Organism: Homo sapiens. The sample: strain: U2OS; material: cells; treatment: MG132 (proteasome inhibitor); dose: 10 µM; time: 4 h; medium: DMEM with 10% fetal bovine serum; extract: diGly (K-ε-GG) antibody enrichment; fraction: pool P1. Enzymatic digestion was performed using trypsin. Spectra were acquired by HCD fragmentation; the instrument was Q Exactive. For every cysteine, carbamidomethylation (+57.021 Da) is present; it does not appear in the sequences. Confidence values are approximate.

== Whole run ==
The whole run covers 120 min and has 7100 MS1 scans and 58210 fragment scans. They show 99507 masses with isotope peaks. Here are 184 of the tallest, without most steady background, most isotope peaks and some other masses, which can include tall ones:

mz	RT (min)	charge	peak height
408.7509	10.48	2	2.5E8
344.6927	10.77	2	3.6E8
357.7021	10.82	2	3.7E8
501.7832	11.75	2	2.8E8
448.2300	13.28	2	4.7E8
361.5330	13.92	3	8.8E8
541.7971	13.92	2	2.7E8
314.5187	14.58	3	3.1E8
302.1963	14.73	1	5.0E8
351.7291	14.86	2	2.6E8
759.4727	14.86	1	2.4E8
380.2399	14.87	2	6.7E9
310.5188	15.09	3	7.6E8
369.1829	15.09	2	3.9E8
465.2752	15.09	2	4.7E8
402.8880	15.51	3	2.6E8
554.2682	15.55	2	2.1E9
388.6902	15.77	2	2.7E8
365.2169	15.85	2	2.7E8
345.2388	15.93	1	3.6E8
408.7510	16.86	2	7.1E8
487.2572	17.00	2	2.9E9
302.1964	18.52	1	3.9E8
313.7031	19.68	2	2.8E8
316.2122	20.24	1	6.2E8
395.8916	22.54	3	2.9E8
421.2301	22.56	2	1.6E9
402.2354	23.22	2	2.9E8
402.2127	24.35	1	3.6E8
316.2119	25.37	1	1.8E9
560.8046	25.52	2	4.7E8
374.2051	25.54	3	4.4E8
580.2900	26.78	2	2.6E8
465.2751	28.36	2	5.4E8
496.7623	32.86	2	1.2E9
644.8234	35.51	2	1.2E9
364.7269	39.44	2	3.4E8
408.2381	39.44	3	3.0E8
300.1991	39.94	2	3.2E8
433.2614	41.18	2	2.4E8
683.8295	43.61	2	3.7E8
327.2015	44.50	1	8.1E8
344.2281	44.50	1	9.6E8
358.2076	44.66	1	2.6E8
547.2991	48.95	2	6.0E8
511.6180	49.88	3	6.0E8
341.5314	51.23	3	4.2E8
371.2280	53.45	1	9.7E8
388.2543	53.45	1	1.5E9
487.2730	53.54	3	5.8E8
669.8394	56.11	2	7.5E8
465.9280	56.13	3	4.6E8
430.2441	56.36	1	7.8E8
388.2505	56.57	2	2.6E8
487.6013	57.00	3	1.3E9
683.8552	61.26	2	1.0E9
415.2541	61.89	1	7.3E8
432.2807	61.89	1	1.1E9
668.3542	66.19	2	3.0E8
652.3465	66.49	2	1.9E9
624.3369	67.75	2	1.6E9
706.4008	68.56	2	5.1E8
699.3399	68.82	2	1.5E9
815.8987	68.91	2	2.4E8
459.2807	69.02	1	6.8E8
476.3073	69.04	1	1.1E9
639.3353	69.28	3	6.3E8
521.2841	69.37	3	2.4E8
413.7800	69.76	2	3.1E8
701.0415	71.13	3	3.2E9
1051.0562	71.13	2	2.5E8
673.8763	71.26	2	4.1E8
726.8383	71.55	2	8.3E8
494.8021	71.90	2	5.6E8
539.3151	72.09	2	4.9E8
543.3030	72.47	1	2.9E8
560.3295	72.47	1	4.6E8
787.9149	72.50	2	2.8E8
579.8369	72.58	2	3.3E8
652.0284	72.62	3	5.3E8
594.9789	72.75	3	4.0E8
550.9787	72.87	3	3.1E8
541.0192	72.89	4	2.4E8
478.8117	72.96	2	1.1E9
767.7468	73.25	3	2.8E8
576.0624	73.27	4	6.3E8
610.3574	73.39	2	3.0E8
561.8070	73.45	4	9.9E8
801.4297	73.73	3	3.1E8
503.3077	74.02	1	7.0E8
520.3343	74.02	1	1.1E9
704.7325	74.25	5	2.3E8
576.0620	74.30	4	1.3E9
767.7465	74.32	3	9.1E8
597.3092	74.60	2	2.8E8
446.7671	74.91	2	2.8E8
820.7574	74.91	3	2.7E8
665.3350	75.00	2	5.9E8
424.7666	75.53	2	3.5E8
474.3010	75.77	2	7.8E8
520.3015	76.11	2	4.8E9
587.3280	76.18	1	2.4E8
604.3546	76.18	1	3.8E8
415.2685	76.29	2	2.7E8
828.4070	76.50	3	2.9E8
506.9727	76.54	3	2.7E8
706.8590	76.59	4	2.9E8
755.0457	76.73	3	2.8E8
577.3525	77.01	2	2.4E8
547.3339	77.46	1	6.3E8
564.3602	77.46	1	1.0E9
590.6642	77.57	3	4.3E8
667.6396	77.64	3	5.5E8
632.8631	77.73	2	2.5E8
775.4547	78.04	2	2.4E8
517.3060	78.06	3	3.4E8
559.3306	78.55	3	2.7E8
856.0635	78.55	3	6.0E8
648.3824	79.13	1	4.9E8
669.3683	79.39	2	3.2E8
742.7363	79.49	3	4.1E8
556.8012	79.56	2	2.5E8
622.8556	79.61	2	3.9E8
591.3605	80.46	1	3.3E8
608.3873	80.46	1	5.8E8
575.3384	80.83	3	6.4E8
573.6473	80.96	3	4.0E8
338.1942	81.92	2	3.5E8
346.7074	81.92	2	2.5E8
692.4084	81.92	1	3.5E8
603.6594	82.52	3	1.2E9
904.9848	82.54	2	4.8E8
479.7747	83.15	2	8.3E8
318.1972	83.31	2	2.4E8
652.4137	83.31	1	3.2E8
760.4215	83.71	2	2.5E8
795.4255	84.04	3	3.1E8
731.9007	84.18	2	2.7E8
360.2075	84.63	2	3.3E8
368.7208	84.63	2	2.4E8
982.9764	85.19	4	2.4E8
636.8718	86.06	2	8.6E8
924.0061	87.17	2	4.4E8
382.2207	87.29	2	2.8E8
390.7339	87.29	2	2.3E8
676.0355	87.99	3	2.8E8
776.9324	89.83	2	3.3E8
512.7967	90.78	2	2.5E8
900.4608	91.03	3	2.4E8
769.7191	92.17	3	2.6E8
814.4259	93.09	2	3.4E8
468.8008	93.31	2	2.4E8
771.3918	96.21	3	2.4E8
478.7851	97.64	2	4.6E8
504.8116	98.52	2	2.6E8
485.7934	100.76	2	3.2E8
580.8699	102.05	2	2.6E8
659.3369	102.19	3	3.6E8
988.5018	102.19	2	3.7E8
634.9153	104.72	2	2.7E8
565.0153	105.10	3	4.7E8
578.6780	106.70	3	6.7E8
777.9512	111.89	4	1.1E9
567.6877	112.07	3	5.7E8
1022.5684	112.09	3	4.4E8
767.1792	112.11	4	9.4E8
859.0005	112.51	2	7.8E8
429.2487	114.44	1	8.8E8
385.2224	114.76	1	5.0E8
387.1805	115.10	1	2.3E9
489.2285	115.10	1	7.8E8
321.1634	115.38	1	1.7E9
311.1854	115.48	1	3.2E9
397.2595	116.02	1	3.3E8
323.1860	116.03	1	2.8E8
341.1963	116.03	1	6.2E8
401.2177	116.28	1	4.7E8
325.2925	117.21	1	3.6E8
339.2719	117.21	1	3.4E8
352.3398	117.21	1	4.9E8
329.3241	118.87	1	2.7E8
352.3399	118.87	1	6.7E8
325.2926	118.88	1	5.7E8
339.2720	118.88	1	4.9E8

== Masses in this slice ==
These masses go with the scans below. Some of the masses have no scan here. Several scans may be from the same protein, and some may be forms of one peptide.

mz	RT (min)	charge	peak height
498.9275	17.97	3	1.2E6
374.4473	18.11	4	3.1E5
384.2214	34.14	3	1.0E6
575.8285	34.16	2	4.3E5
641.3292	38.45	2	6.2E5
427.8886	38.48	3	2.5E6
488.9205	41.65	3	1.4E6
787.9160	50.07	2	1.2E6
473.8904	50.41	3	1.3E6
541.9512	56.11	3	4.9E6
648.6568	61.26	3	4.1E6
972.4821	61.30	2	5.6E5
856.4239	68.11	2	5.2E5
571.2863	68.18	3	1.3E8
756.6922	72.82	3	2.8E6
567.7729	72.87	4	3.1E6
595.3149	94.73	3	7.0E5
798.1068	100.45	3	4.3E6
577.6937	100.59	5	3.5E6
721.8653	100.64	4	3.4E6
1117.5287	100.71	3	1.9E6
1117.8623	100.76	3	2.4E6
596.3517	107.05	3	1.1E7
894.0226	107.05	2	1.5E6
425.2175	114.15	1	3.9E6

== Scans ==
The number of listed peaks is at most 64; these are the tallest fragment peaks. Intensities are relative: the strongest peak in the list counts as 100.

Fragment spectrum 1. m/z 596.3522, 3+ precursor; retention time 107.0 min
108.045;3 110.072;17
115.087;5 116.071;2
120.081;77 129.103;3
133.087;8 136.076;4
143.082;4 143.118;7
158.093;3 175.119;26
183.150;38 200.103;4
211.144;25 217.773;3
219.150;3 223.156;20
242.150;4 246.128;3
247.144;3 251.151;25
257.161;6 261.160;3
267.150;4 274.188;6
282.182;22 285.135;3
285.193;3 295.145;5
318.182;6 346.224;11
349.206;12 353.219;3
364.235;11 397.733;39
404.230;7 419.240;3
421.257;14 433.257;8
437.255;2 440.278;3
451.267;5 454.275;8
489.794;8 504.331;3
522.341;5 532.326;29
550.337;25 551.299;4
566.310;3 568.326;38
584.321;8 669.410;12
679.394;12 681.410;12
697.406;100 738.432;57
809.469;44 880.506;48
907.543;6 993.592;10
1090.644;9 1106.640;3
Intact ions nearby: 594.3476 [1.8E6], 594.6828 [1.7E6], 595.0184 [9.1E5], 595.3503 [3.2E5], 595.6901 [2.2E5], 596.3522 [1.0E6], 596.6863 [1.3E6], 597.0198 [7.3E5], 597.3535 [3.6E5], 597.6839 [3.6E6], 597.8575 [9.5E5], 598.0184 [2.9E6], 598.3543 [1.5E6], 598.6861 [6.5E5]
Annotation: imm(H) at 110.072, internal AA-CO at 115.087, imm(F) at 120.081, internal AA at 143.082, y1-NH3 at 158.093, y1 at 175.119, internal PL-CO at 183.150, internal AAG at 200.103, internal PL at 211.144, internal VF-CO at 219.150, a2 at 223.156, internal AGI at 242.150, internal VF at 247.144, b2 at 251.151, y2-NH3 at 257.161, internal IF at 261.160, internal FF-CO at 267.150, y2 at 274.188, internal PLA at 282.182, internal FF at 295.145, internal GIF at 318.182, b3-H2O at 346.224, b6^2+ at 349.206, internal PLAA at 353.219, b3 at 364.235, b7^2+ at 397.733, y3-NH3 at 404.230, y3 at 421.257, b4-H2O at 433.257, b4 at 451.267, b8^2+ at 454.275, b9^2+ at 489.794, a5 at 522.341, b5-H2O at 532.326, b5 at 550.337, y4-NH3 at 551.299, y4 at 568.326, a6 at 669.410, b6-H2O at 679.394, y5 at 681.410, b6 at 697.406, y6 at 738.432, y7 at 809.469, y8 at 880.506, b8 at 907.543, y9 at 993.592, y10 at 1090.644, b11 at 1106.640
Leading candidate: HILSVFPLAAGIFFVR
Confidence: firm, 99%
Competing matches: none in contention

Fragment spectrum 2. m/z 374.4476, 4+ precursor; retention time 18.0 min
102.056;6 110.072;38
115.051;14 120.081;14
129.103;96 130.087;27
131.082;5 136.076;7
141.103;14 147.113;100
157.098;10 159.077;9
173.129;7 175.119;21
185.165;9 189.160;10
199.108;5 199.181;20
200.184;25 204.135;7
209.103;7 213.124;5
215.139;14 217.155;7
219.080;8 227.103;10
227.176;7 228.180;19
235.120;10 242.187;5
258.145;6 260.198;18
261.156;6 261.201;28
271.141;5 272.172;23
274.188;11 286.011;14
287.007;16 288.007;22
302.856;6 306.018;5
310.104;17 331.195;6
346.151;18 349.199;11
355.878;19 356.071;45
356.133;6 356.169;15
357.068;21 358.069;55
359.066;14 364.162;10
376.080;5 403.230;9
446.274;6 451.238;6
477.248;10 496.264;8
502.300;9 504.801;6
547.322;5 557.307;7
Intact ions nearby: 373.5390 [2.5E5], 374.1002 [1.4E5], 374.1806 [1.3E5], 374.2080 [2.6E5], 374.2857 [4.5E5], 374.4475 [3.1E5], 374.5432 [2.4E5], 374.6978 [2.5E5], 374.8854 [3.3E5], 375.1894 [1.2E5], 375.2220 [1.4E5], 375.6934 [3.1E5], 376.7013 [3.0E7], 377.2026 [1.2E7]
Annotation: imm(E) at 102.056, imm(H) at 110.072, a2 at 129.103, b2 at 157.098, y1 at 175.119, a3 at 242.187, y2 at 272.172, y4 at 496.264
Leading candidate: GVIEQTEK[GG]SHPR
Confidence: good, 90%
Competing matches: none in contention

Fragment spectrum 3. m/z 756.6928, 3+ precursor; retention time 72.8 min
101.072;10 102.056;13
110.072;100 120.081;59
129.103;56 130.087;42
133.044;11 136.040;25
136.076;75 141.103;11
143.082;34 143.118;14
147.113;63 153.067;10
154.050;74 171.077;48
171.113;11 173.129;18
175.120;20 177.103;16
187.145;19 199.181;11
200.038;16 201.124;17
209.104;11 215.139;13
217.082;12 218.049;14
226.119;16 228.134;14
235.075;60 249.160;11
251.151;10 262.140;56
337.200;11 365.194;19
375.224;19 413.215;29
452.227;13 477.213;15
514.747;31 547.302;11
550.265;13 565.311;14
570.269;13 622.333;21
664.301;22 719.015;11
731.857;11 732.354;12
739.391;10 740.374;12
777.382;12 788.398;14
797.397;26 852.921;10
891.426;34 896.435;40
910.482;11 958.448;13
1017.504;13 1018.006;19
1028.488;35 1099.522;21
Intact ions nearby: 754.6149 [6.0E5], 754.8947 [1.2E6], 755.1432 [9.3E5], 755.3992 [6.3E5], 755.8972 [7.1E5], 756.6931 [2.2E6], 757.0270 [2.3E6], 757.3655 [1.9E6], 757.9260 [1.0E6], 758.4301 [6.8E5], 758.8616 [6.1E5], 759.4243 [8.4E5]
Annotation: imm(E) at 102.056, imm(H) at 110.072, y1-H2O at 129.103, y1-NH3 at 130.087, imm(C(cam)) at 133.044, imm(Y) at 136.076, y1 at 147.113, b2-CH4SO at 171.077, internal LS-CO at 173.129, internal LS at 201.124, internal AH at 209.104, internal SE at 217.082, internal NL at 228.134, b2 at 235.075, y2 at 262.140, internal HNL at 365.194, y3 at 375.224, b3-CH4SO at 413.215, b3 at 477.213, y8^2+ at 514.747, y9^2+ at 550.265, y5 at 664.301, y12^2+ at 731.857, y12^2+ 13C at 732.354, y6 at 777.382, y13^2+ at 788.398, y14^2+ at 852.921, y7 at 891.426, y15^2+ at 896.435, y16^2+ at 1017.504, y16^2+ 13C at 1018.006, y8 at 1028.488, y9 at 1099.522
Leading candidate: SM[Oxidation]K[GG]SELSYLAHNLCEIDK
Confidence: firm, 99%
Competing matches: none in contention

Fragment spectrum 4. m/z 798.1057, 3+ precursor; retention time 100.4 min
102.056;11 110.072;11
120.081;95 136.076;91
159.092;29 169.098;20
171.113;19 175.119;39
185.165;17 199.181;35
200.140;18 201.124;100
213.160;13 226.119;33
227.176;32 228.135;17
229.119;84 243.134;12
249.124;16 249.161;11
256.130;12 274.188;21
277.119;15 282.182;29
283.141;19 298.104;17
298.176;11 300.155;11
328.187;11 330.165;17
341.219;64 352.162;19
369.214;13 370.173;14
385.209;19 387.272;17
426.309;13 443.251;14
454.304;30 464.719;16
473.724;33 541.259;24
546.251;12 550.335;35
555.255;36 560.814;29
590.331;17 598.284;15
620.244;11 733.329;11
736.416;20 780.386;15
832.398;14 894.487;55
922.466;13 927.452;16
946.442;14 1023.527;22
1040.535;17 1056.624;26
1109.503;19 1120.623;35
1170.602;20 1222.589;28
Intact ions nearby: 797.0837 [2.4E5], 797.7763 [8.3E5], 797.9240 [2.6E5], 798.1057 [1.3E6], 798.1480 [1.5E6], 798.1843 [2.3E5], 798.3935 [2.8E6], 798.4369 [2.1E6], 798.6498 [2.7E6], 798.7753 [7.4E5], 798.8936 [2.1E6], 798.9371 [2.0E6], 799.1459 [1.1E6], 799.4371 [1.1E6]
Annotation: -
Leading candidate: unknown

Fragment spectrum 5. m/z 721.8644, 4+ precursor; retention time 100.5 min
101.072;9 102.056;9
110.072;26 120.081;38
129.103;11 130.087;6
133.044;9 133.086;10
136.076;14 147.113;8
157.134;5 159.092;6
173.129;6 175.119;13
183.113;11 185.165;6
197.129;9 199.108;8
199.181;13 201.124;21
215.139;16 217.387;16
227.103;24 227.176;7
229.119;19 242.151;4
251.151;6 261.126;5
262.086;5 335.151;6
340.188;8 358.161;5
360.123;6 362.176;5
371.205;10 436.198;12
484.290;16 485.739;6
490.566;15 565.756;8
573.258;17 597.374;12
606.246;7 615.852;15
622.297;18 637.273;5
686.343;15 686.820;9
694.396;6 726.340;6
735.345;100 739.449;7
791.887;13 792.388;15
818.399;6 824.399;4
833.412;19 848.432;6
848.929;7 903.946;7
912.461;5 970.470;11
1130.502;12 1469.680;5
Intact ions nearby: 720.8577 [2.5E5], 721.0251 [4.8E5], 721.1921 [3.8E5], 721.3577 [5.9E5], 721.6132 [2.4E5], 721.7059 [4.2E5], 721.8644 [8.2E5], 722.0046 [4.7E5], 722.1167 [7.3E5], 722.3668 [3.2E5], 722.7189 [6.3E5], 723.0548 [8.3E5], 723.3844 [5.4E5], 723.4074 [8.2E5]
Annotation: imm(Q) at 101.072, imm(E) at 102.056, imm(H) at 110.072, imm(F) at 120.081, imm(C(cam)) at 133.044, y1 at 175.119, internal PE-CO at 199.108, internal LL-CO at 199.181, a2 at 201.124, internal PE at 227.103, internal LL at 227.176, b2 at 229.119, internal QL at 242.151, internal LH at 251.151, internal M[Oxidation]L at 261.126, internal TC at 262.086, y2 at 335.151, internal LPE at 340.188, b3 at 358.161, internal TM[Oxidation]L at 362.176, internal K[GG]Q at 371.205, y3 at 436.198, internal K[GG]QL at 484.290, y7^2+ at 485.739, y11^3+ at 490.566, y8^2+ at 565.756, y4 at 573.258, internal K[GG]QLL at 597.374, b5 at 606.246, y9^2+ at 622.297, y5 at 686.343, y10^2+ at 686.820, y11-H2O^2+ at 726.340, y11^2+ at 735.345, y12^2+ at 791.887, y12^2+ 13C at 792.388, b7 at 818.399, y6 at 833.412, y13^2+ at 848.432, y13^2+ 13C at 848.929, y14-NH3^2+ at 903.946, y14^2+ at 912.461, y7 at 970.470, y8 at 1130.502, y11 at 1469.680
Leading candidate: LDETM[Oxidation]LVK[GG]QLLPEICHFLHTCR at M+1
Confidence: firm, 99%
Competing matches: none in contention

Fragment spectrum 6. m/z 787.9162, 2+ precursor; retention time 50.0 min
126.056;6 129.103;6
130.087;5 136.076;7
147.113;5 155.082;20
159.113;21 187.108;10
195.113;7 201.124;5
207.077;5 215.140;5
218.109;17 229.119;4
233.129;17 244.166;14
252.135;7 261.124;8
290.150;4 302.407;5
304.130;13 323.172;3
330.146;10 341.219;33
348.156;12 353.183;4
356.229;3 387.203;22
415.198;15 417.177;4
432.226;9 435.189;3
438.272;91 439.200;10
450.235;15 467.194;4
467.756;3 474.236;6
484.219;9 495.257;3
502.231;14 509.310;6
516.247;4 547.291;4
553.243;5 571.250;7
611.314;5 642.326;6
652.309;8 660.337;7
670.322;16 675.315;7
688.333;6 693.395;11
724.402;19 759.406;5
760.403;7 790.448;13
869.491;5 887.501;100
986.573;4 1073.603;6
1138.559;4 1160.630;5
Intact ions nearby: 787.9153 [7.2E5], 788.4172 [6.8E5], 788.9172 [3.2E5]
Annotation: y1-H2O at 129.103, y1-NH3 at 130.087, imm(Y) at 136.076, y1 at 147.113, b2 at 155.082, internal SV-CO at 159.113, internal SV at 187.108, internal PP at 195.113, internal PY-CO at 233.129, y2 at 244.166, b3 at 252.135, internal PY at 261.124, internal PYS-H2O at 330.146, y3 at 341.219, internal PYS at 348.156, internal PPSA at 353.183, a4 at 387.203, b4 at 415.198, internal PYSS at 435.189, y4 at 438.272, internal PPPSA at 450.235, a5 at 474.236, b5-H2O at 484.219, b5 at 502.231, y5 at 509.310, internal PPPSAP at 547.291, b6-H2O at 571.250, a7 at 660.337, b7-H2O at 670.322, b7 at 688.333, y7 at 693.395, y8 at 790.448, y9-H2O at 869.491, y9 at 887.501, y10 at 986.573, y11 at 1073.603, y12 at 1160.630
Leading candidate: PGPYSSVPPPSAPPPK
Confidence: firm, 99%
Competing matches: none in contention

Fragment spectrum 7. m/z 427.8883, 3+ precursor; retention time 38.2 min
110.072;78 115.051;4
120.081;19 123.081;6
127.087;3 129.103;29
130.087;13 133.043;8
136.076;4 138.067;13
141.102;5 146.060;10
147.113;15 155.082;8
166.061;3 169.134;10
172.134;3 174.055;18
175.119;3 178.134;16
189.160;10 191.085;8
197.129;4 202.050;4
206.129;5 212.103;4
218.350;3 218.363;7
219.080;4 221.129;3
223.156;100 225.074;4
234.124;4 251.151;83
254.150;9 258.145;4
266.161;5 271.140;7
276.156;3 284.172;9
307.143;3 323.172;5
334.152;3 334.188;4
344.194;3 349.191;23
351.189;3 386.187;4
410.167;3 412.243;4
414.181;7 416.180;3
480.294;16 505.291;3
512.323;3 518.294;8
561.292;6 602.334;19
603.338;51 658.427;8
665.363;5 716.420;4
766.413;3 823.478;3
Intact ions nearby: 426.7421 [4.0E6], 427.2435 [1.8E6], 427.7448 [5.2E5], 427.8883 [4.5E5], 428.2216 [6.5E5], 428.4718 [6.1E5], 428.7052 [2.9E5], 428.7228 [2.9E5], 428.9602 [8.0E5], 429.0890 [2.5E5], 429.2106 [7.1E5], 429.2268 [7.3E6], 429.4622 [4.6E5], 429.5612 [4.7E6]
Annotation: imm(F) at 120.081, y1-H2O at 129.103, y1-NH3 at 130.087, y1 at 147.113, b2-CH4SO at 155.082, a2 at 191.085, b2 at 219.080, y2-H2O at 258.145, y2 at 276.156, y3 at 518.294, y4 at 665.363, y5 at 766.413
Leading candidate: M[Oxidation]APSLTFK[GG]EK
Confidence: good, 90%
Competing matches: none in contention

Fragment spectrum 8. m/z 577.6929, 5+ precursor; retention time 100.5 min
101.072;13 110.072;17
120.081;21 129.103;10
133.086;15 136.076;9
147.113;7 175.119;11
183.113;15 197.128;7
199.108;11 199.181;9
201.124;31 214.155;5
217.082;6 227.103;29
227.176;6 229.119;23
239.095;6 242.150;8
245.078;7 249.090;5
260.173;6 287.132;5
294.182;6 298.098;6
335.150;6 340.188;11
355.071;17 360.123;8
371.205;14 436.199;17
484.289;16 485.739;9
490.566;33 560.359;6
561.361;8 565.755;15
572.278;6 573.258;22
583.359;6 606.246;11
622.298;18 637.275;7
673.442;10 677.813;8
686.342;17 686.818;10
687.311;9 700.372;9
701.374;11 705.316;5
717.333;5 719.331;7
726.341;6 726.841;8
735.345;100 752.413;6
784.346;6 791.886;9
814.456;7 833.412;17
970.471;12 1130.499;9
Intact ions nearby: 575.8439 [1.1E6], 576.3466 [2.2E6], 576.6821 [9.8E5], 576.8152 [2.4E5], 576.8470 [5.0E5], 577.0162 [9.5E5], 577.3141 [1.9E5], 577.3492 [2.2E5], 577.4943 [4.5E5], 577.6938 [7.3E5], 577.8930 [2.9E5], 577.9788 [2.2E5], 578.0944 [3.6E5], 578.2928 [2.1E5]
Annotation: imm(Q) at 101.072, imm(H) at 110.072, imm(F) at 120.081, y1 at 175.119, internal PE-CO at 199.108, internal LL-CO at 199.181, a2 at 201.124, internal QL-CO at 214.155, internal DE-CO at 217.082, internal PE at 227.103, internal LL at 227.176, b2 at 229.119, internal QL at 242.150, internal DE at 245.078, internal TM[Oxidation] at 249.090, y4^2+ at 287.132, internal CH at 298.098, y2 at 335.150, internal LPE at 340.188, internal K[GG]Q at 371.205, y3 at 436.199, internal K[GG]QL at 484.289, y7^2+ at 485.739, y11^3+ at 490.566, y8^2+ at 565.755, y4 at 573.258, internal LVK[GG]Q at 583.359, b5 at 606.246, y9^2+ at 622.298, internal PEICH at 637.275, y10-H2O^2+ at 677.813, y5 at 686.342, y10^2+ at 686.818, b6 at 719.331, y11-H2O^2+ at 726.341, y11-H2O^2+ 13C at 726.841, y11^2+ at 735.345, internal PEICHF at 784.346, y12^2+ at 791.886, y6 at 833.412, y7 at 970.471, y8 at 1130.499
Leading candidate: LDETM[Oxidation]LVK[GG]QLLPEICHFLHTCR at M+1
Confidence: firm, 98%
Competing matches: none in contention

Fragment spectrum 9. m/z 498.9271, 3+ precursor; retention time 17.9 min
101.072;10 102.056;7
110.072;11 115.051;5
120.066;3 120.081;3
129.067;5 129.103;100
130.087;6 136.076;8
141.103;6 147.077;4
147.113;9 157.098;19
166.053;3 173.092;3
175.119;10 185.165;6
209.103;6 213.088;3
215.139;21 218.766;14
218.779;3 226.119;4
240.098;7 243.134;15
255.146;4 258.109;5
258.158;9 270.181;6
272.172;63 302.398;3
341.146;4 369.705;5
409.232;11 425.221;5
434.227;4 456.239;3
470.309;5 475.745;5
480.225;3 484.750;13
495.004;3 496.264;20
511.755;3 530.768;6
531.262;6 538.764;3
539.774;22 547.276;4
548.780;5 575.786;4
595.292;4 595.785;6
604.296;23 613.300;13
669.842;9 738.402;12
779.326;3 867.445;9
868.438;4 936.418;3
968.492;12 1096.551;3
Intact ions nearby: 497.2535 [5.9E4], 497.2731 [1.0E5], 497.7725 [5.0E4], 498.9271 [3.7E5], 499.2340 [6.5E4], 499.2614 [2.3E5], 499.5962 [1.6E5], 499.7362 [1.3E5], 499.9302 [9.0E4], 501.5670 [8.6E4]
The same neutral mass as scan 2, in a different charge state and at about the same time. The peaks in common include scan 2's b2, y1, y2 and y4.
Annotation: imm(Q) at 101.072, imm(E) at 102.056, imm(H) at 110.072, a2 at 129.103, b2 at 157.098, y1 at 175.119, internal IE-CO at 215.139, internal EQ-H2O at 240.098, internal IE at 243.134, y2-NH3 at 255.146, internal EQ at 258.109, b3 at 270.181, y2 at 272.172, y5^2+ at 369.705, y3 at 409.232, y6-H2O^2+ at 425.221, y6^2+ at 434.227, y7-H2O^2+ at 475.745, y7^2+ at 484.750, y4 at 496.264, y8-H2O^2+ at 539.774, y8^2+ at 548.780, y9-H2O^2+ at 604.296, y9^2+ at 613.300, y10^2+ at 669.842, y5 at 738.402, y6 at 867.445, y7 at 968.492, y8 at 1096.551
Leading candidate: GVIEQTEK[GG]SHPR
Confidence: firm, 99%
Competing matches: none in contention

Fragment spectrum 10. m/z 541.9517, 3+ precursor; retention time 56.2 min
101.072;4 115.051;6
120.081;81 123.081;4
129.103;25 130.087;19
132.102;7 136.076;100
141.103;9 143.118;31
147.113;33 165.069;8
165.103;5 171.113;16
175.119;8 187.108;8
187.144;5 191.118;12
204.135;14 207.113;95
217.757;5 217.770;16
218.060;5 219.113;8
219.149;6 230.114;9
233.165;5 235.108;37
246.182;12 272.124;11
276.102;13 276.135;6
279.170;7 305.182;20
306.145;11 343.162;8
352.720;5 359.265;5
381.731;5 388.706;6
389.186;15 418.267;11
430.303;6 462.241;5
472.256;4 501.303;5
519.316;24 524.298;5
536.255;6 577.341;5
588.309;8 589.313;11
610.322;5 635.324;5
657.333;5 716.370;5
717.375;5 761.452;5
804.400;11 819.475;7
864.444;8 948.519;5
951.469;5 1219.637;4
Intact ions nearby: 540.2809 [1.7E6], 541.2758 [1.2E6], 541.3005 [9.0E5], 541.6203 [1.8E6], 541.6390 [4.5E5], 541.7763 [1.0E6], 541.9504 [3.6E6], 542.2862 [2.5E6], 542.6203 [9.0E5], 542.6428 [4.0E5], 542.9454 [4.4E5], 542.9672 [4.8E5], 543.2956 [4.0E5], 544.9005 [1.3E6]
Annotation: y1-H2O at 129.103, y1-NH3 at 130.087, imm(Y) at 136.076, internal AV-CO at 143.118, y1 at 147.113, internal AV at 171.113, a2 at 207.113, b2 at 235.108, y2 at 246.182, internal VGD at 272.124, b3 at 306.145, internal AVGD at 343.162, y3 at 359.265, y4 at 430.303, y8^2+ at 524.298, y5 at 577.341, y10^2+ at 610.322, y6 at 819.475, y7 at 948.519, y10 at 1219.637
Leading candidate: AYAVGDVEK[GG]M[Oxidation]ALVK
Confidence: firm, 99%
Competing matches: none in contention

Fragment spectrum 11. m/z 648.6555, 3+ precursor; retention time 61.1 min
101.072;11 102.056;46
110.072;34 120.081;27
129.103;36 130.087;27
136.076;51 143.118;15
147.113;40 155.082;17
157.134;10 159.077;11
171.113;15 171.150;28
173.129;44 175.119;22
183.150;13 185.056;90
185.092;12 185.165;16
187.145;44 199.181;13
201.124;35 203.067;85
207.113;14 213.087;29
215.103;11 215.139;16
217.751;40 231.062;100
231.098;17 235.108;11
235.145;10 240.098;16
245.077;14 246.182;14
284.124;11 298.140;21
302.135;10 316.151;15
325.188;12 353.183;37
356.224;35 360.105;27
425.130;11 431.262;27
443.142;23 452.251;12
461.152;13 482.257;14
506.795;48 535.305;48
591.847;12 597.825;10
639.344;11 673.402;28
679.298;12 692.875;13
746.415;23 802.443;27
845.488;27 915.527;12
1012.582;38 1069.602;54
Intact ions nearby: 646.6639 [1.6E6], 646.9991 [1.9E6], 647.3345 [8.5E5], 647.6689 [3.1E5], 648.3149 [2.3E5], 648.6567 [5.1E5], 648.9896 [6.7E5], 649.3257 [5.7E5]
Annotation: imm(Q) at 101.072, imm(E) at 102.056, y1-H2O at 129.103, y1-NH3 at 130.087, y1 at 147.113, a2 at 203.067, b2 at 231.062, y2 at 246.182, internal VDS-H2O at 284.124, internal TVD-H2O at 298.140, internal VDS at 302.135, internal TVD at 316.151, b3 at 360.105, y4 at 431.262, b4-H2O at 443.142, b4 at 461.152, y8^2+ at 506.795, y9^2+ at 535.305, y10^2+ at 591.847, internal PLEK[GG]G at 639.344, y5 at 673.402, y12^2+ at 692.875, y6 at 802.443, y7 at 915.527, y8 at 1012.582, y9 at 1069.602
Leading candidate: DDETVDSLGPLEK[GG]GQVK
Confidence: firm, 99%
Competing matches: none in contention

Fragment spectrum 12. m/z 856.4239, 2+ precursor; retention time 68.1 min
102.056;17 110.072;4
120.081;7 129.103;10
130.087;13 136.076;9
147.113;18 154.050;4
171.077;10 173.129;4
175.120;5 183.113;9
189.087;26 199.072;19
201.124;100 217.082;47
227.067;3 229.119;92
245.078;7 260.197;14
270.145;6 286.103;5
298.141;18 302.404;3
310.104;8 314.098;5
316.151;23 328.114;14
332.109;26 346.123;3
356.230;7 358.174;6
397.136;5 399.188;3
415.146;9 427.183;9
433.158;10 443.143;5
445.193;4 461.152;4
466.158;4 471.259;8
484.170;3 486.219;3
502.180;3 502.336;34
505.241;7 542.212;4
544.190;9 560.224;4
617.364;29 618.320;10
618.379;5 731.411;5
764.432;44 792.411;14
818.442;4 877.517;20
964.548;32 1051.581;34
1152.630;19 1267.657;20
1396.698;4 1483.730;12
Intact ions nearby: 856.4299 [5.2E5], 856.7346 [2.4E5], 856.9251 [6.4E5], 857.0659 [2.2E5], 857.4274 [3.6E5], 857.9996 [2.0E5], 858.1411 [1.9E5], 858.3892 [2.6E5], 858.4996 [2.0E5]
Annotation: imm(E) at 102.056, imm(F) at 120.081, y1-H2O at 129.103, y1-NH3 at 130.087, y1 at 147.113, internal TS-H2O at 171.077, internal TS at 189.087, internal ES-H2O at 199.072, a2 at 201.124, internal ES at 217.082, internal ED-H2O at 227.067, b2 at 229.119, internal ED at 245.078, y2 at 260.197, b3-H2O at 298.141, internal SED-H2O at 314.098, b3 at 316.151, internal ESE-H2O at 328.114, internal SED at 332.109, internal ESE at 346.123, internal K[GG]L at 356.230, internal DK[GG] at 358.174, b4-H2O at 427.183, internal SEDT at 433.158, b4 at 445.193, internal ESED at 461.152, internal DK[GG]L at 471.259, y3 at 502.336, internal FDK[GG] at 505.241, b5-H2O at 542.212, b5 at 560.224, y4 at 617.364, y5 at 764.432, y6 at 877.517, y7 at 964.548, y8 at 1051.581, y9 at 1152.630, y10 at 1267.657, y11 at 1396.698, y12 at 1483.730
Leading candidate: VESEDTSSLFDK[GG]LK
Confidence: firm, 99%
Competing matches: none in contention

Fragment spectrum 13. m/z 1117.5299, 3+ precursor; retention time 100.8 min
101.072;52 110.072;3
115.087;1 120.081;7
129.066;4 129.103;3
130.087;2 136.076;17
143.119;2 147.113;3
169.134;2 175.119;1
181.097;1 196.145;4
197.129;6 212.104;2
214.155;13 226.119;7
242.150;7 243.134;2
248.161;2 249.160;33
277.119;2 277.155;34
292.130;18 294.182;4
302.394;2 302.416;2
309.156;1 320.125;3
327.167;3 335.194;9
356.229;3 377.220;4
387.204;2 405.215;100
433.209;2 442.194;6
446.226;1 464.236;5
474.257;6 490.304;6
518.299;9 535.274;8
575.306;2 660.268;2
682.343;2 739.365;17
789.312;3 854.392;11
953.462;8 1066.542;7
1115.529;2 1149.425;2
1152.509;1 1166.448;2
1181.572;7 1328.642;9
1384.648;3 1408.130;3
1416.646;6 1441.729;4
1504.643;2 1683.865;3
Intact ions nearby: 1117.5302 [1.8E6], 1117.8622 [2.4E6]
Annotation: imm(Q) at 101.072, imm(F) at 120.081, y1-H2O at 129.103, y1-NH3 at 130.087, imm(Y) at 136.076, y1 at 147.113, internal QI-CO at 214.155, internal PQ at 226.119, internal QI at 242.150, y2 at 248.161, a2 at 249.160, b2 at 277.155, internal YQ at 292.130, internal PQT-H2O at 309.156, internal DGF at 320.125, internal PQT at 327.167, y3 at 335.194, internal K[GG]L at 356.229, a3 at 377.220, b3-H2O at 387.204, b3 at 405.215, internal PQTD at 442.194, y4-H2O at 446.226, y4 at 464.236, a4 at 490.304, b4 at 518.299, y5 at 535.274, internal PQTDM[Oxidation]A at 660.268, y6 at 682.343, y7 at 739.365, y8 at 854.392, y9 at 953.462, y10 at 1066.542, y11 at 1181.572, y12 at 1328.642, y24-CH4SO^2+ at 1384.648, y24^2+ at 1416.646, y13 at 1441.729, y14 at 1683.865
Leading candidate: LYQIPQTDM[Oxidation]AECAEK[GG]LFDLVDGFAESTK at M+1
Confidence: firm, 98%
Competing matches: none in contention

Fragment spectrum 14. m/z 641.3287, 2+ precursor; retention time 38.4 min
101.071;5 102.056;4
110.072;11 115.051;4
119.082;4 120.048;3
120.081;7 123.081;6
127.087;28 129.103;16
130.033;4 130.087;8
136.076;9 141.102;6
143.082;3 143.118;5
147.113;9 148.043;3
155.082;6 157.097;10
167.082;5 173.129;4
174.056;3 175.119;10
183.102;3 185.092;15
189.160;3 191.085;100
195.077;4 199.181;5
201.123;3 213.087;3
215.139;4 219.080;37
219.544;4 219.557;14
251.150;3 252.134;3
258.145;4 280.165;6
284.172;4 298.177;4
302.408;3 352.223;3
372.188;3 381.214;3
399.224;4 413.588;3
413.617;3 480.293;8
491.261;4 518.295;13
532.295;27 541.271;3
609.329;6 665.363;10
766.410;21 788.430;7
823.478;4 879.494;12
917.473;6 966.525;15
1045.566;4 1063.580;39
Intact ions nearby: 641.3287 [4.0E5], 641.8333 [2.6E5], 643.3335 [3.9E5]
Same neutral mass as scan 7, in a different charge state and at about the same time. The peaks in common include that scan's b2, y1, y3, y4 and y5.
Annotation: imm(E) at 102.056, a1 at 120.048, imm(F) at 120.081, y1-H2O at 129.103, y1-NH3 at 130.087, y1 at 147.113, b2-CH4SO at 155.082, internal PS-CO at 157.097, internal PS-H2O at 167.082, internal SL-CO at 173.129, internal PS at 185.092, a2 at 191.085, internal SL at 201.123, internal LT at 215.139, b2 at 219.080, b3-CH4SO at 252.134, y2-H2O at 258.145, internal PSL-H2O at 280.165, internal PSL at 298.177, internal K[GG]E at 372.188, internal PSLT at 399.224, internal TFK[GG] at 491.261, y3 at 518.295, y8^2+ at 532.295, precursor-CH4SO^2+ at 609.329, y4 at 665.363, y5 at 766.410, internal PSLTFK[GG] at 788.430, y6 at 879.494, y7 at 966.525, y8-H2O at 1045.566, y8 at 1063.580
Leading candidate: M[Oxidation]APSLTFK[GG]EK
Confidence: firm, 99%
Competing matches: none in contention

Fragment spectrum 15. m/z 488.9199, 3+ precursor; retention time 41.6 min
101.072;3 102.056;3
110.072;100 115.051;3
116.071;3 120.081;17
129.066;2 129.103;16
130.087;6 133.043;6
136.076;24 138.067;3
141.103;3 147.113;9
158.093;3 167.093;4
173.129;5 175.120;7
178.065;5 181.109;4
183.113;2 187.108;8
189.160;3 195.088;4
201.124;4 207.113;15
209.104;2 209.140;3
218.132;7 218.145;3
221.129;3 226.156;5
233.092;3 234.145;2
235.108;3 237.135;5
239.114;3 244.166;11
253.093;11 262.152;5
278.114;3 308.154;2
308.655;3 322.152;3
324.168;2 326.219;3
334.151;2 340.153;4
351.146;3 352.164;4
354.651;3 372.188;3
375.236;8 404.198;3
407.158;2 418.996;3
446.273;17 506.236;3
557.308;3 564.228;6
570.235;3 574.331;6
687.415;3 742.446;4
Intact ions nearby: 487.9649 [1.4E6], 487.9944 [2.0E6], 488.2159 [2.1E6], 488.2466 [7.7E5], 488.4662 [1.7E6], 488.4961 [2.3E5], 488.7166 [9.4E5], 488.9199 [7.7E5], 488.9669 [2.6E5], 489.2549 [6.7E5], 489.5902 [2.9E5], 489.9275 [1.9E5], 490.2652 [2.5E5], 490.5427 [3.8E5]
Annotation: imm(Q) at 101.072, imm(E) at 102.056, imm(Y) at 136.076, y1-NH3 at 158.093, y1 at 175.120, y2 at 262.152, b2 at 278.114, y3 at 375.236, b3 at 407.158, y4 at 446.273, y5-NH3 at 557.308, y5 at 574.331, y6 at 687.415
Leading candidate: YNEK[GG]ELQALSR
Confidence: firm, 99%
Competing matches: none in contention
Further peaks fit a co-eluting peptide: HDVM[Oxidation]AHVHTFGHCCPK/4 at m/z 487.97, with y1 at 147.113, y2 at 244.166, b2 at 253.093, b3 at 352.164, y3 at 404.198, y4 at 564.228, b5 at 570.235

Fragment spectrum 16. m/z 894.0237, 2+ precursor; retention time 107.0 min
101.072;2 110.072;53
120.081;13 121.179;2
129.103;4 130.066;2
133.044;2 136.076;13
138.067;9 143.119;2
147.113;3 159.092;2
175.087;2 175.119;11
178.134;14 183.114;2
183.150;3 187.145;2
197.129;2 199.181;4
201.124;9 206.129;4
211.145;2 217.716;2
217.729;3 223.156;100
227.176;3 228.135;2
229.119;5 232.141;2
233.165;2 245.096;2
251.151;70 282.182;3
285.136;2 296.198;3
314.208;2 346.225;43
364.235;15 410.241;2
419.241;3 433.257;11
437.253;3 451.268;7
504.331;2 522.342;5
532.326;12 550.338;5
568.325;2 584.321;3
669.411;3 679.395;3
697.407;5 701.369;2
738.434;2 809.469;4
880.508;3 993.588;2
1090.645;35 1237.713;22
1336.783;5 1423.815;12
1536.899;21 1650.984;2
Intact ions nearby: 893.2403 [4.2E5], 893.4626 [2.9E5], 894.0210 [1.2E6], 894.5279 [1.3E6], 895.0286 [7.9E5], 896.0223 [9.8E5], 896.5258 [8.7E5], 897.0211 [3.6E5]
Same neutral mass as scan 1, at another charge and at about the same time. Recurring here: scan 1's b6, y1, y4, y6, y7, y8, y9 and y10.
Annotation: imm(H) at 110.072, imm(F) at 120.081, y1 at 175.119, internal LS-H2O at 183.114, internal PL-CO at 183.150, internal IL-CO at 199.181, internal LS at 201.124, internal PL at 211.145, a2 at 223.156, internal IL at 227.176, b2 at 251.151, internal PLA at 282.182, internal ILS-H2O at 296.198, internal ILS at 314.208, b3-H2O at 346.225, b3 at 364.235, internal PLAAG at 410.241, b4-H2O at 433.257, b4 at 451.268, a5 at 522.342, b5-H2O at 532.326, b5 at 550.338, y4 at 568.325, a6 at 669.411, b6-H2O at 679.395, b6 at 697.407, y6 at 738.434, y7 at 809.469, y8 at 880.508, y9 at 993.588, y10 at 1090.645, y11 at 1237.713, y12 at 1336.783, y13 at 1423.815, y14 at 1536.899
Leading candidate: HILSVFPLAAGIFFVR
Confidence: firm, 99%
Competing matches: none in contention

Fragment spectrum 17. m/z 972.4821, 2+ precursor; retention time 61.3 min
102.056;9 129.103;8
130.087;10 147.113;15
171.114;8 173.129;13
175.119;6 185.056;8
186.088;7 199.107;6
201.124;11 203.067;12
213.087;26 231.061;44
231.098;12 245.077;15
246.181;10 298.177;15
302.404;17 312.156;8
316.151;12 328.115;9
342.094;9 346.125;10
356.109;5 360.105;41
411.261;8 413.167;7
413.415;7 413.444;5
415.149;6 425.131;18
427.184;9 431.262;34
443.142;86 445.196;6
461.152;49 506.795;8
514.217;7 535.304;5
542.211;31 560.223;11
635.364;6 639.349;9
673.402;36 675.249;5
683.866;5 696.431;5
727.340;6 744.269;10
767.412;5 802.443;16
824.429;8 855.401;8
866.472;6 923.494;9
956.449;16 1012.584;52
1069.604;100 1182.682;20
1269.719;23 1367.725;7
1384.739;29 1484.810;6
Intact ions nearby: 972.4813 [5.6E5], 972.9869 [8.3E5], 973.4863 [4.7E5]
Same neutral mass as scan 11, in a different charge state and at about the same time. The peaks in common include that scan's y2, y4, y5, y6, y8, y8^2+, y9 and y9^2+.
Annotation: imm(E) at 102.056, y1-H2O at 129.103, y1-NH3 at 130.087, y1 at 147.113, internal LG at 171.114, internal TV-CO at 173.129, internal GQ at 186.088, internal TV at 201.124, a2 at 203.067, internal ET-H2O at 213.087, b2 at 231.061, internal ET at 231.098, internal DE at 245.077, y2 at 246.181, internal TVD at 316.151, internal DET-H2O at 328.115, b3-H2O at 342.094, internal DET at 346.125, b3 at 360.105, y4 at 431.262, b4-H2O at 443.142, internal DETV at 445.196, b4 at 461.152, y8^2+ at 506.795, y9^2+ at 535.304, b5-H2O at 542.211, b5 at 560.223, y11^2+ at 635.364, internal PLEK[GG]G at 639.349, y5 at 673.402, b6 at 675.249, y12-H2O^2+ at 683.866, b7-H2O at 744.269, internal PLEK[GG]GQ at 767.412, y6 at 802.443, y8 at 1012.584, y9 at 1069.604, y10 at 1182.682, y11 at 1269.719, y12-NH3 at 1367.725, y12 at 1384.739
Leading candidate: DDETVDSLGPLEK[GG]GQVK
Confidence: firm, 99%
Competing matches: none in contention

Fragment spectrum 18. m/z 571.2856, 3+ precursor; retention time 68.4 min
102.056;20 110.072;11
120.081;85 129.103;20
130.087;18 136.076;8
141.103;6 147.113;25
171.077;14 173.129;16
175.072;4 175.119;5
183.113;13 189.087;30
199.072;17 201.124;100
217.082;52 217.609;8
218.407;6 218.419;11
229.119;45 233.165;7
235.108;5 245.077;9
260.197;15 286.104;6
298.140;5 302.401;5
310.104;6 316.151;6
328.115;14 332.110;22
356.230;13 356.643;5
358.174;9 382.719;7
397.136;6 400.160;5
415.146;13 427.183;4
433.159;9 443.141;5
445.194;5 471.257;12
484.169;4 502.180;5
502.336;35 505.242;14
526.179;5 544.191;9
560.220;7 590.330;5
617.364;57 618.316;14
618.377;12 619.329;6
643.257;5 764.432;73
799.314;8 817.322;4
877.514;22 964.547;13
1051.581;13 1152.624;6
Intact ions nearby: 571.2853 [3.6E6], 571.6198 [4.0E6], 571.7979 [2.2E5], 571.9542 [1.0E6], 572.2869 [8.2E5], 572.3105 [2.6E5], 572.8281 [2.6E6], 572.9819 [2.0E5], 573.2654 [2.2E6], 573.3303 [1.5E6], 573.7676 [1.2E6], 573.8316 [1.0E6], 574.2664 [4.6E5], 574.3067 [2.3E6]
The same neutral mass as scan 12, at another charge and at about the same time. Recurring here: that scan's y2, y3, y4, y5, y6, y7, y8 and y9.
Annotation: imm(E) at 102.056, imm(F) at 120.081, y1-H2O at 129.103, y1-NH3 at 130.087, y1 at 147.113, internal TS-H2O at 171.077, internal SS at 175.072, internal TS at 189.087, internal ES-H2O at 199.072, a2 at 201.124, internal ES at 217.082, b2 at 229.119, internal ED at 245.077, y2 at 260.197, b3-H2O at 298.140, b3 at 316.151, internal SED at 332.110, internal K[GG]L at 356.230, internal DK[GG] at 358.174, y5^2+ at 382.719, b4-H2O at 427.183, internal SEDT at 433.159, b4 at 445.194, internal DK[GG]L at 471.257, y3 at 502.336, internal FDK[GG] at 505.242, b5 at 560.220, y4 at 617.364, b6-H2O at 643.257, y5 at 764.432, b8-H2O at 817.322, y6 at 877.514, y7 at 964.547, y8 at 1051.581, y9 at 1152.624
Leading candidate: VESEDTSSLFDK[GG]LK
Confidence: firm, 99%
Competing matches: none in contention

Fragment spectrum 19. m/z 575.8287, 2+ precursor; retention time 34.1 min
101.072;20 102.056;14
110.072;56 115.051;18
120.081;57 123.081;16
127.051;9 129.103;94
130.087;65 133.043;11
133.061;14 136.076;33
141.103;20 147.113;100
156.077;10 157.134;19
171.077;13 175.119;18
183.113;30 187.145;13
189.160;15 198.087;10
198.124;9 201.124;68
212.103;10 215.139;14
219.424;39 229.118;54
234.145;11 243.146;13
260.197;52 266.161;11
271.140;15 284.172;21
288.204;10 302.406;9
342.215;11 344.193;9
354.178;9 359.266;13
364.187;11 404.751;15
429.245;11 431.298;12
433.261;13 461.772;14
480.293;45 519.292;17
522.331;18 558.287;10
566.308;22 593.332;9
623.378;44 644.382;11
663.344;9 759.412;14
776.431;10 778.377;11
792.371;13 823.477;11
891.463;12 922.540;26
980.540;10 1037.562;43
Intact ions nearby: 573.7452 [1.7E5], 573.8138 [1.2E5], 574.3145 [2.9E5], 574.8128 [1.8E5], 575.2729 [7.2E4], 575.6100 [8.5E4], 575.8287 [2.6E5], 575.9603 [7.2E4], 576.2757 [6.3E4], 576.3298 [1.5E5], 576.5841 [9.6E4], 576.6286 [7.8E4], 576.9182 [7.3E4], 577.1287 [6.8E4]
Annotation: y1-H2O at 129.103, y1-NH3 at 130.087, imm(Y) at 136.076, y1 at 147.113, a2 at 201.124, b2 at 229.118, y2 at 260.197, y3 at 359.266, internal TYV at 364.187, y6^2+ at 433.261, y7^2+ at 461.772, y8^2+ at 519.292, y4 at 522.331, y5 at 623.378, b7 at 891.463, y7 at 922.540, y8 at 1037.562
Leading candidate: IDGK[GG]TYVIK
Confidence: firm, 99%
Competing matches: none in contention

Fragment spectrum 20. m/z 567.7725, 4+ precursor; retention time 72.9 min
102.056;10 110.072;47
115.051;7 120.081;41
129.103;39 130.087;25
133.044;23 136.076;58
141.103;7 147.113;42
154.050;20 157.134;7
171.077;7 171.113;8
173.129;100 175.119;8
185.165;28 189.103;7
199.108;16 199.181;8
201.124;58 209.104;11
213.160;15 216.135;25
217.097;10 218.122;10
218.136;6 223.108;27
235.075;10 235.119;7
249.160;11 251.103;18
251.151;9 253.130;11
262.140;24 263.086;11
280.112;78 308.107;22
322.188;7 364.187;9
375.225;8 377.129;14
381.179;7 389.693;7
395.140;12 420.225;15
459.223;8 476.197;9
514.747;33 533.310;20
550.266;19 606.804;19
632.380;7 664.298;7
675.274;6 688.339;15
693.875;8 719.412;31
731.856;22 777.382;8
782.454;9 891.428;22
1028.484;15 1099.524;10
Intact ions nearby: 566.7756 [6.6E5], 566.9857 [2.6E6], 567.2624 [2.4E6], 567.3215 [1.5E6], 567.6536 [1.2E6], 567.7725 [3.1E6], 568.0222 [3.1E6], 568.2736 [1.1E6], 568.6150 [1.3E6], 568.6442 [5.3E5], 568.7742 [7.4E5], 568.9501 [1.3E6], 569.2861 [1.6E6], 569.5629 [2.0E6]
The same neutral mass as scan 3, at another charge and at about the same time. The peaks in common include scan 3's y5, y6, y7, y8, y8^2+, y9, y9^2+ and y12^2+.
Annotation: imm(E) at 102.056, imm(H) at 110.072, y1-H2O at 129.103, y1-NH3 at 130.087, imm(C(cam)) at 133.044, imm(Y) at 136.076, y1 at 147.113, b2-CH4SO at 171.077, b2 at 235.075, y2 at 262.140, internal LAH at 322.188, internal LSY at 364.187, y3 at 375.225, y11^3+ at 459.223, y8^2+ at 514.747, y9^2+ at 550.266, y10^2+ at 606.804, y5 at 664.298, b5-H2O at 675.274, y11^2+ at 688.339, y12^2+ at 731.856, y6 at 777.382, y7 at 891.428, y8 at 1028.484, y9 at 1099.524
Leading candidate: SM[Oxidation]K[GG]SELSYLAHNLCEIDK
Confidence: firm, 99%
Competing matches: none in contention

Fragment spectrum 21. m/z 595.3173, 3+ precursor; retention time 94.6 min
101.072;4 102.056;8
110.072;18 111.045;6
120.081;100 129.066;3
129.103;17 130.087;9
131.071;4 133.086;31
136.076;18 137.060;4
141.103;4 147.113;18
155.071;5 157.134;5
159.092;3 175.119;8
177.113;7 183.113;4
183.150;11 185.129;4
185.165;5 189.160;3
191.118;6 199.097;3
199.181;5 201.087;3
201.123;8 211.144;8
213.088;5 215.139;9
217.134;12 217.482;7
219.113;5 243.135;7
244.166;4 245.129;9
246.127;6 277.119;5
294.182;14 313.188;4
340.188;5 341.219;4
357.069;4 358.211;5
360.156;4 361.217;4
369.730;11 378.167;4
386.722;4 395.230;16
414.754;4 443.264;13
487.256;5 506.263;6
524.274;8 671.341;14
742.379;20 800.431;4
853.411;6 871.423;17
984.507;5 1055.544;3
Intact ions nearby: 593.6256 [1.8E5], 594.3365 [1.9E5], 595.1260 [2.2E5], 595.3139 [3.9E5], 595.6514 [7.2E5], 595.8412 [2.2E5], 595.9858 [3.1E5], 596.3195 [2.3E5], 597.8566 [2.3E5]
Annotation: imm(E) at 102.056, imm(F) at 120.081, y1-H2O at 129.103, y1-NH3 at 130.087, y1 at 147.113, internal AL-CO at 157.134, internal PL-CO at 183.150, internal AL at 185.129, internal AF-CO at 191.118, internal EA at 201.087, internal PL at 211.144, internal LE-CO at 215.139, a2 at 217.134, internal AF at 219.113, internal LE at 243.135, b2 at 245.129, internal FE at 277.119, y2 at 294.182, internal PLE at 340.188, b3 at 358.211, internal FET-H2O at 360.156, internal FET at 378.167, y3 at 395.230, b4 at 487.256, y4-H2O at 506.263, y4 at 524.274, y5 at 671.341, y6 at 742.379, b6 at 800.431, y7-H2O at 853.411, y7 at 871.423, y8 at 984.507, y9 at 1055.544
Leading candidate: FPLEK[GG]ALEAFETFK
Confidence: firm, 99%
Competing matches: none in contention

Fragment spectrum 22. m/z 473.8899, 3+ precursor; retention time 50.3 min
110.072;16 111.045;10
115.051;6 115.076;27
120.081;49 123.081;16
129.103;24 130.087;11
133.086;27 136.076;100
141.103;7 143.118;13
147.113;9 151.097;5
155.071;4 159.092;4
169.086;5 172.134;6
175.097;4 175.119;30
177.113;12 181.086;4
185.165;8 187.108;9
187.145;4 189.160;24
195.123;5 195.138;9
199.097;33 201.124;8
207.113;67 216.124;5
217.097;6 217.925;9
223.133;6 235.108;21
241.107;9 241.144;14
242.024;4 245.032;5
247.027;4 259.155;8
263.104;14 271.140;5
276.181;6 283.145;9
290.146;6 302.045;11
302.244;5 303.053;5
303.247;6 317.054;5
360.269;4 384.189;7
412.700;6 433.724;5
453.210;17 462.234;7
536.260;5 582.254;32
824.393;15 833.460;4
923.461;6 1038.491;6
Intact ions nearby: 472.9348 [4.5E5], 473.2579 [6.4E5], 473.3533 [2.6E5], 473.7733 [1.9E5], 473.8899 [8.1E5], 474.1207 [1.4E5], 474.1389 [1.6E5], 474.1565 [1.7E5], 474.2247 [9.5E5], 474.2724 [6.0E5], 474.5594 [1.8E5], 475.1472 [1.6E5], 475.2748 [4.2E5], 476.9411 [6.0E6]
Annotation: imm(F) at 120.081, imm(Y) at 136.076, y1 at 175.119, a2 at 207.113, b2-H2O at 217.097, b2 at 235.108, internal FD at 263.104, y2 at 290.146, y5^2+ at 412.700, y3 at 453.210, y6^2+ at 462.234, y4 at 582.254, y5 at 824.393, y6 at 923.461, y7 at 1038.491
Leading candidate: AYFDVK[GG]EYDR
Confidence: firm, 99%
Competing matches: none in contention

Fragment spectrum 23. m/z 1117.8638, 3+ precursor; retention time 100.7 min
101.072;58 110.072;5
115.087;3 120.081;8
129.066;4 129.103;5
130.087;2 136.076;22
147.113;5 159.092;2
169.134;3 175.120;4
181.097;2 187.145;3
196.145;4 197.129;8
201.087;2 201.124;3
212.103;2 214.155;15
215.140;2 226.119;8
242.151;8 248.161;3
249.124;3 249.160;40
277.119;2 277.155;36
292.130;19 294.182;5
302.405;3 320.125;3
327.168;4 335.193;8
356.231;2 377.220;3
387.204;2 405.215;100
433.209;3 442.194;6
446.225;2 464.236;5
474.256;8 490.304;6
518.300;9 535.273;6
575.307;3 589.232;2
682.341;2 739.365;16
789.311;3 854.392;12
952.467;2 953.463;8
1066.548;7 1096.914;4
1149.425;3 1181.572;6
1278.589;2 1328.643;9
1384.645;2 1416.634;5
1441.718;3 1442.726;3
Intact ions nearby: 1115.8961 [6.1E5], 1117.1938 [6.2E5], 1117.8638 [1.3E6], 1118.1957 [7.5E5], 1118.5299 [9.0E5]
Annotation: imm(Q) at 101.072, imm(F) at 120.081, y1-H2O at 129.103, y1-NH3 at 130.087, imm(Y) at 136.076, y1 at 147.113, y3-H2O^2+ at 159.092, internal AE at 201.087, internal QI-CO at 214.155, internal PQ at 226.119, internal QI at 242.151, y2 at 248.161, a2 at 249.160, b2 at 277.155, internal YQ at 292.130, internal DGF at 320.125, internal PQT at 327.168, y3 at 335.193, internal K[GG]L at 356.231, a3 at 377.220, b3-H2O at 387.204, b3 at 405.215, internal PQTD at 442.194, y4-H2O at 446.225, y4 at 464.236, a4 at 490.304, b4 at 518.300, y5 at 535.273, internal PQTDM[Oxidation] at 589.232, y6 at 682.341, y7 at 739.365, y8 at 854.392, y9 at 953.463, y10 at 1066.548, y11 at 1181.572, y12 at 1328.643, y24-CH4SO^2+ at 1384.645, y24^2+ at 1416.634, y13 at 1441.718, y13 13C at 1442.726
Leading candidate: LYQIPQTDM[Oxidation]AECAEK[GG]LFDLVDGFAESTK at M+2
Confidence: firm, 98%
Competing matches: none in contention

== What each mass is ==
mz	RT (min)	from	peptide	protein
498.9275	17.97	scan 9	GVIEQTEK[GG]SHPR	HIF1A
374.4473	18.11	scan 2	GVIEQTEK[GG]SHPR	HIF1A
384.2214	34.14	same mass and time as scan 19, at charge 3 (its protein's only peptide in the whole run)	IDGK[GG]TYVIK	EIF2AK2 (rests on one peptide)
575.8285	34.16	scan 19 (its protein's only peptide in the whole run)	IDGK[GG]TYVIK	EIF2AK2 (rests on one peptide)
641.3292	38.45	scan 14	M[Oxidation]APSLTFK[GG]EK	NF1
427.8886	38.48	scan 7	M[Oxidation]APSLTFK[GG]EK	NF1
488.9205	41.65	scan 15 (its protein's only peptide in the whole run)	YNEK[GG]ELQALSR	PLEKHJ1 (rests on one peptide)
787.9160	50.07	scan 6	PGPYSSVPPPSAPPPK	NOLC1
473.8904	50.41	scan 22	AYFDVK[GG]EYDR	CDC23
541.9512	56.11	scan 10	AYAVGDVEK[GG]M[Oxidation]ALVK	CDC23
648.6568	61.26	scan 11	DDETVDSLGPLEK[GG]GQVK	CDC23
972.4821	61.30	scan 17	DDETVDSLGPLEK[GG]GQVK	CDC23
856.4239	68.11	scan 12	VESEDTSSLFDK[GG]LK	HIF1A
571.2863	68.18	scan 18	VESEDTSSLFDK[GG]LK	HIF1A
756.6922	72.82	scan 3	SM[Oxidation]K[GG]SELSYLAHNLCEIDK	CDC23
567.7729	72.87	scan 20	SM[Oxidation]K[GG]SELSYLAHNLCEIDK	CDC23
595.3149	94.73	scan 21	FPLEK[GG]ALEAFETFK	SORD
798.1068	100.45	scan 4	unknown	-
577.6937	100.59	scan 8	LDETM[Oxidation]LVK[GG]QLLPEICHFLHTCR at M+1	NF1
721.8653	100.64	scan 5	LDETM[Oxidation]LVK[GG]QLLPEICHFLHTCR at M+1	NF1
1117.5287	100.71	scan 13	LYQIPQTDM[Oxidation]AECAEK[GG]LFDLVDGFAESTK at M+1	NF1
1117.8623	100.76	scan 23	LYQIPQTDM[Oxidation]AECAEK[GG]LFDLVDGFAESTK at M+2	NF1
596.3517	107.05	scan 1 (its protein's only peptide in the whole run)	HILSVFPLAAGIFFVR	CERS5 (rests on one peptide)
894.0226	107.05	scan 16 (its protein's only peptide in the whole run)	HILSVFPLAAGIFFVR	CERS5 (rests on one peptide)
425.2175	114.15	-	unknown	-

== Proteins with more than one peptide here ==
- Scans 2, 9, 12 and 18: 2 peptides of Hypoxia-inducible factor 1-alpha (HIF1A, Q16665). These scans cover residues 378-391 and 675-686 of its 826 residues.
- Scans 3, 10, 11, 17, 20 and 22: 4 peptides of Cell division cycle protein 23 homolog (CDC23, Q9UJX2). These scans cover residues 92-101, 131-147, 311-328 and 459-472 of its 597 residues.
- Scans 5, 7, 8, 13, 14 and 23: 3 peptides of Neurofibromin (NF1, P21359). These scans cover residues 104-125, 234-261 and 462-471 of its 2839 residues.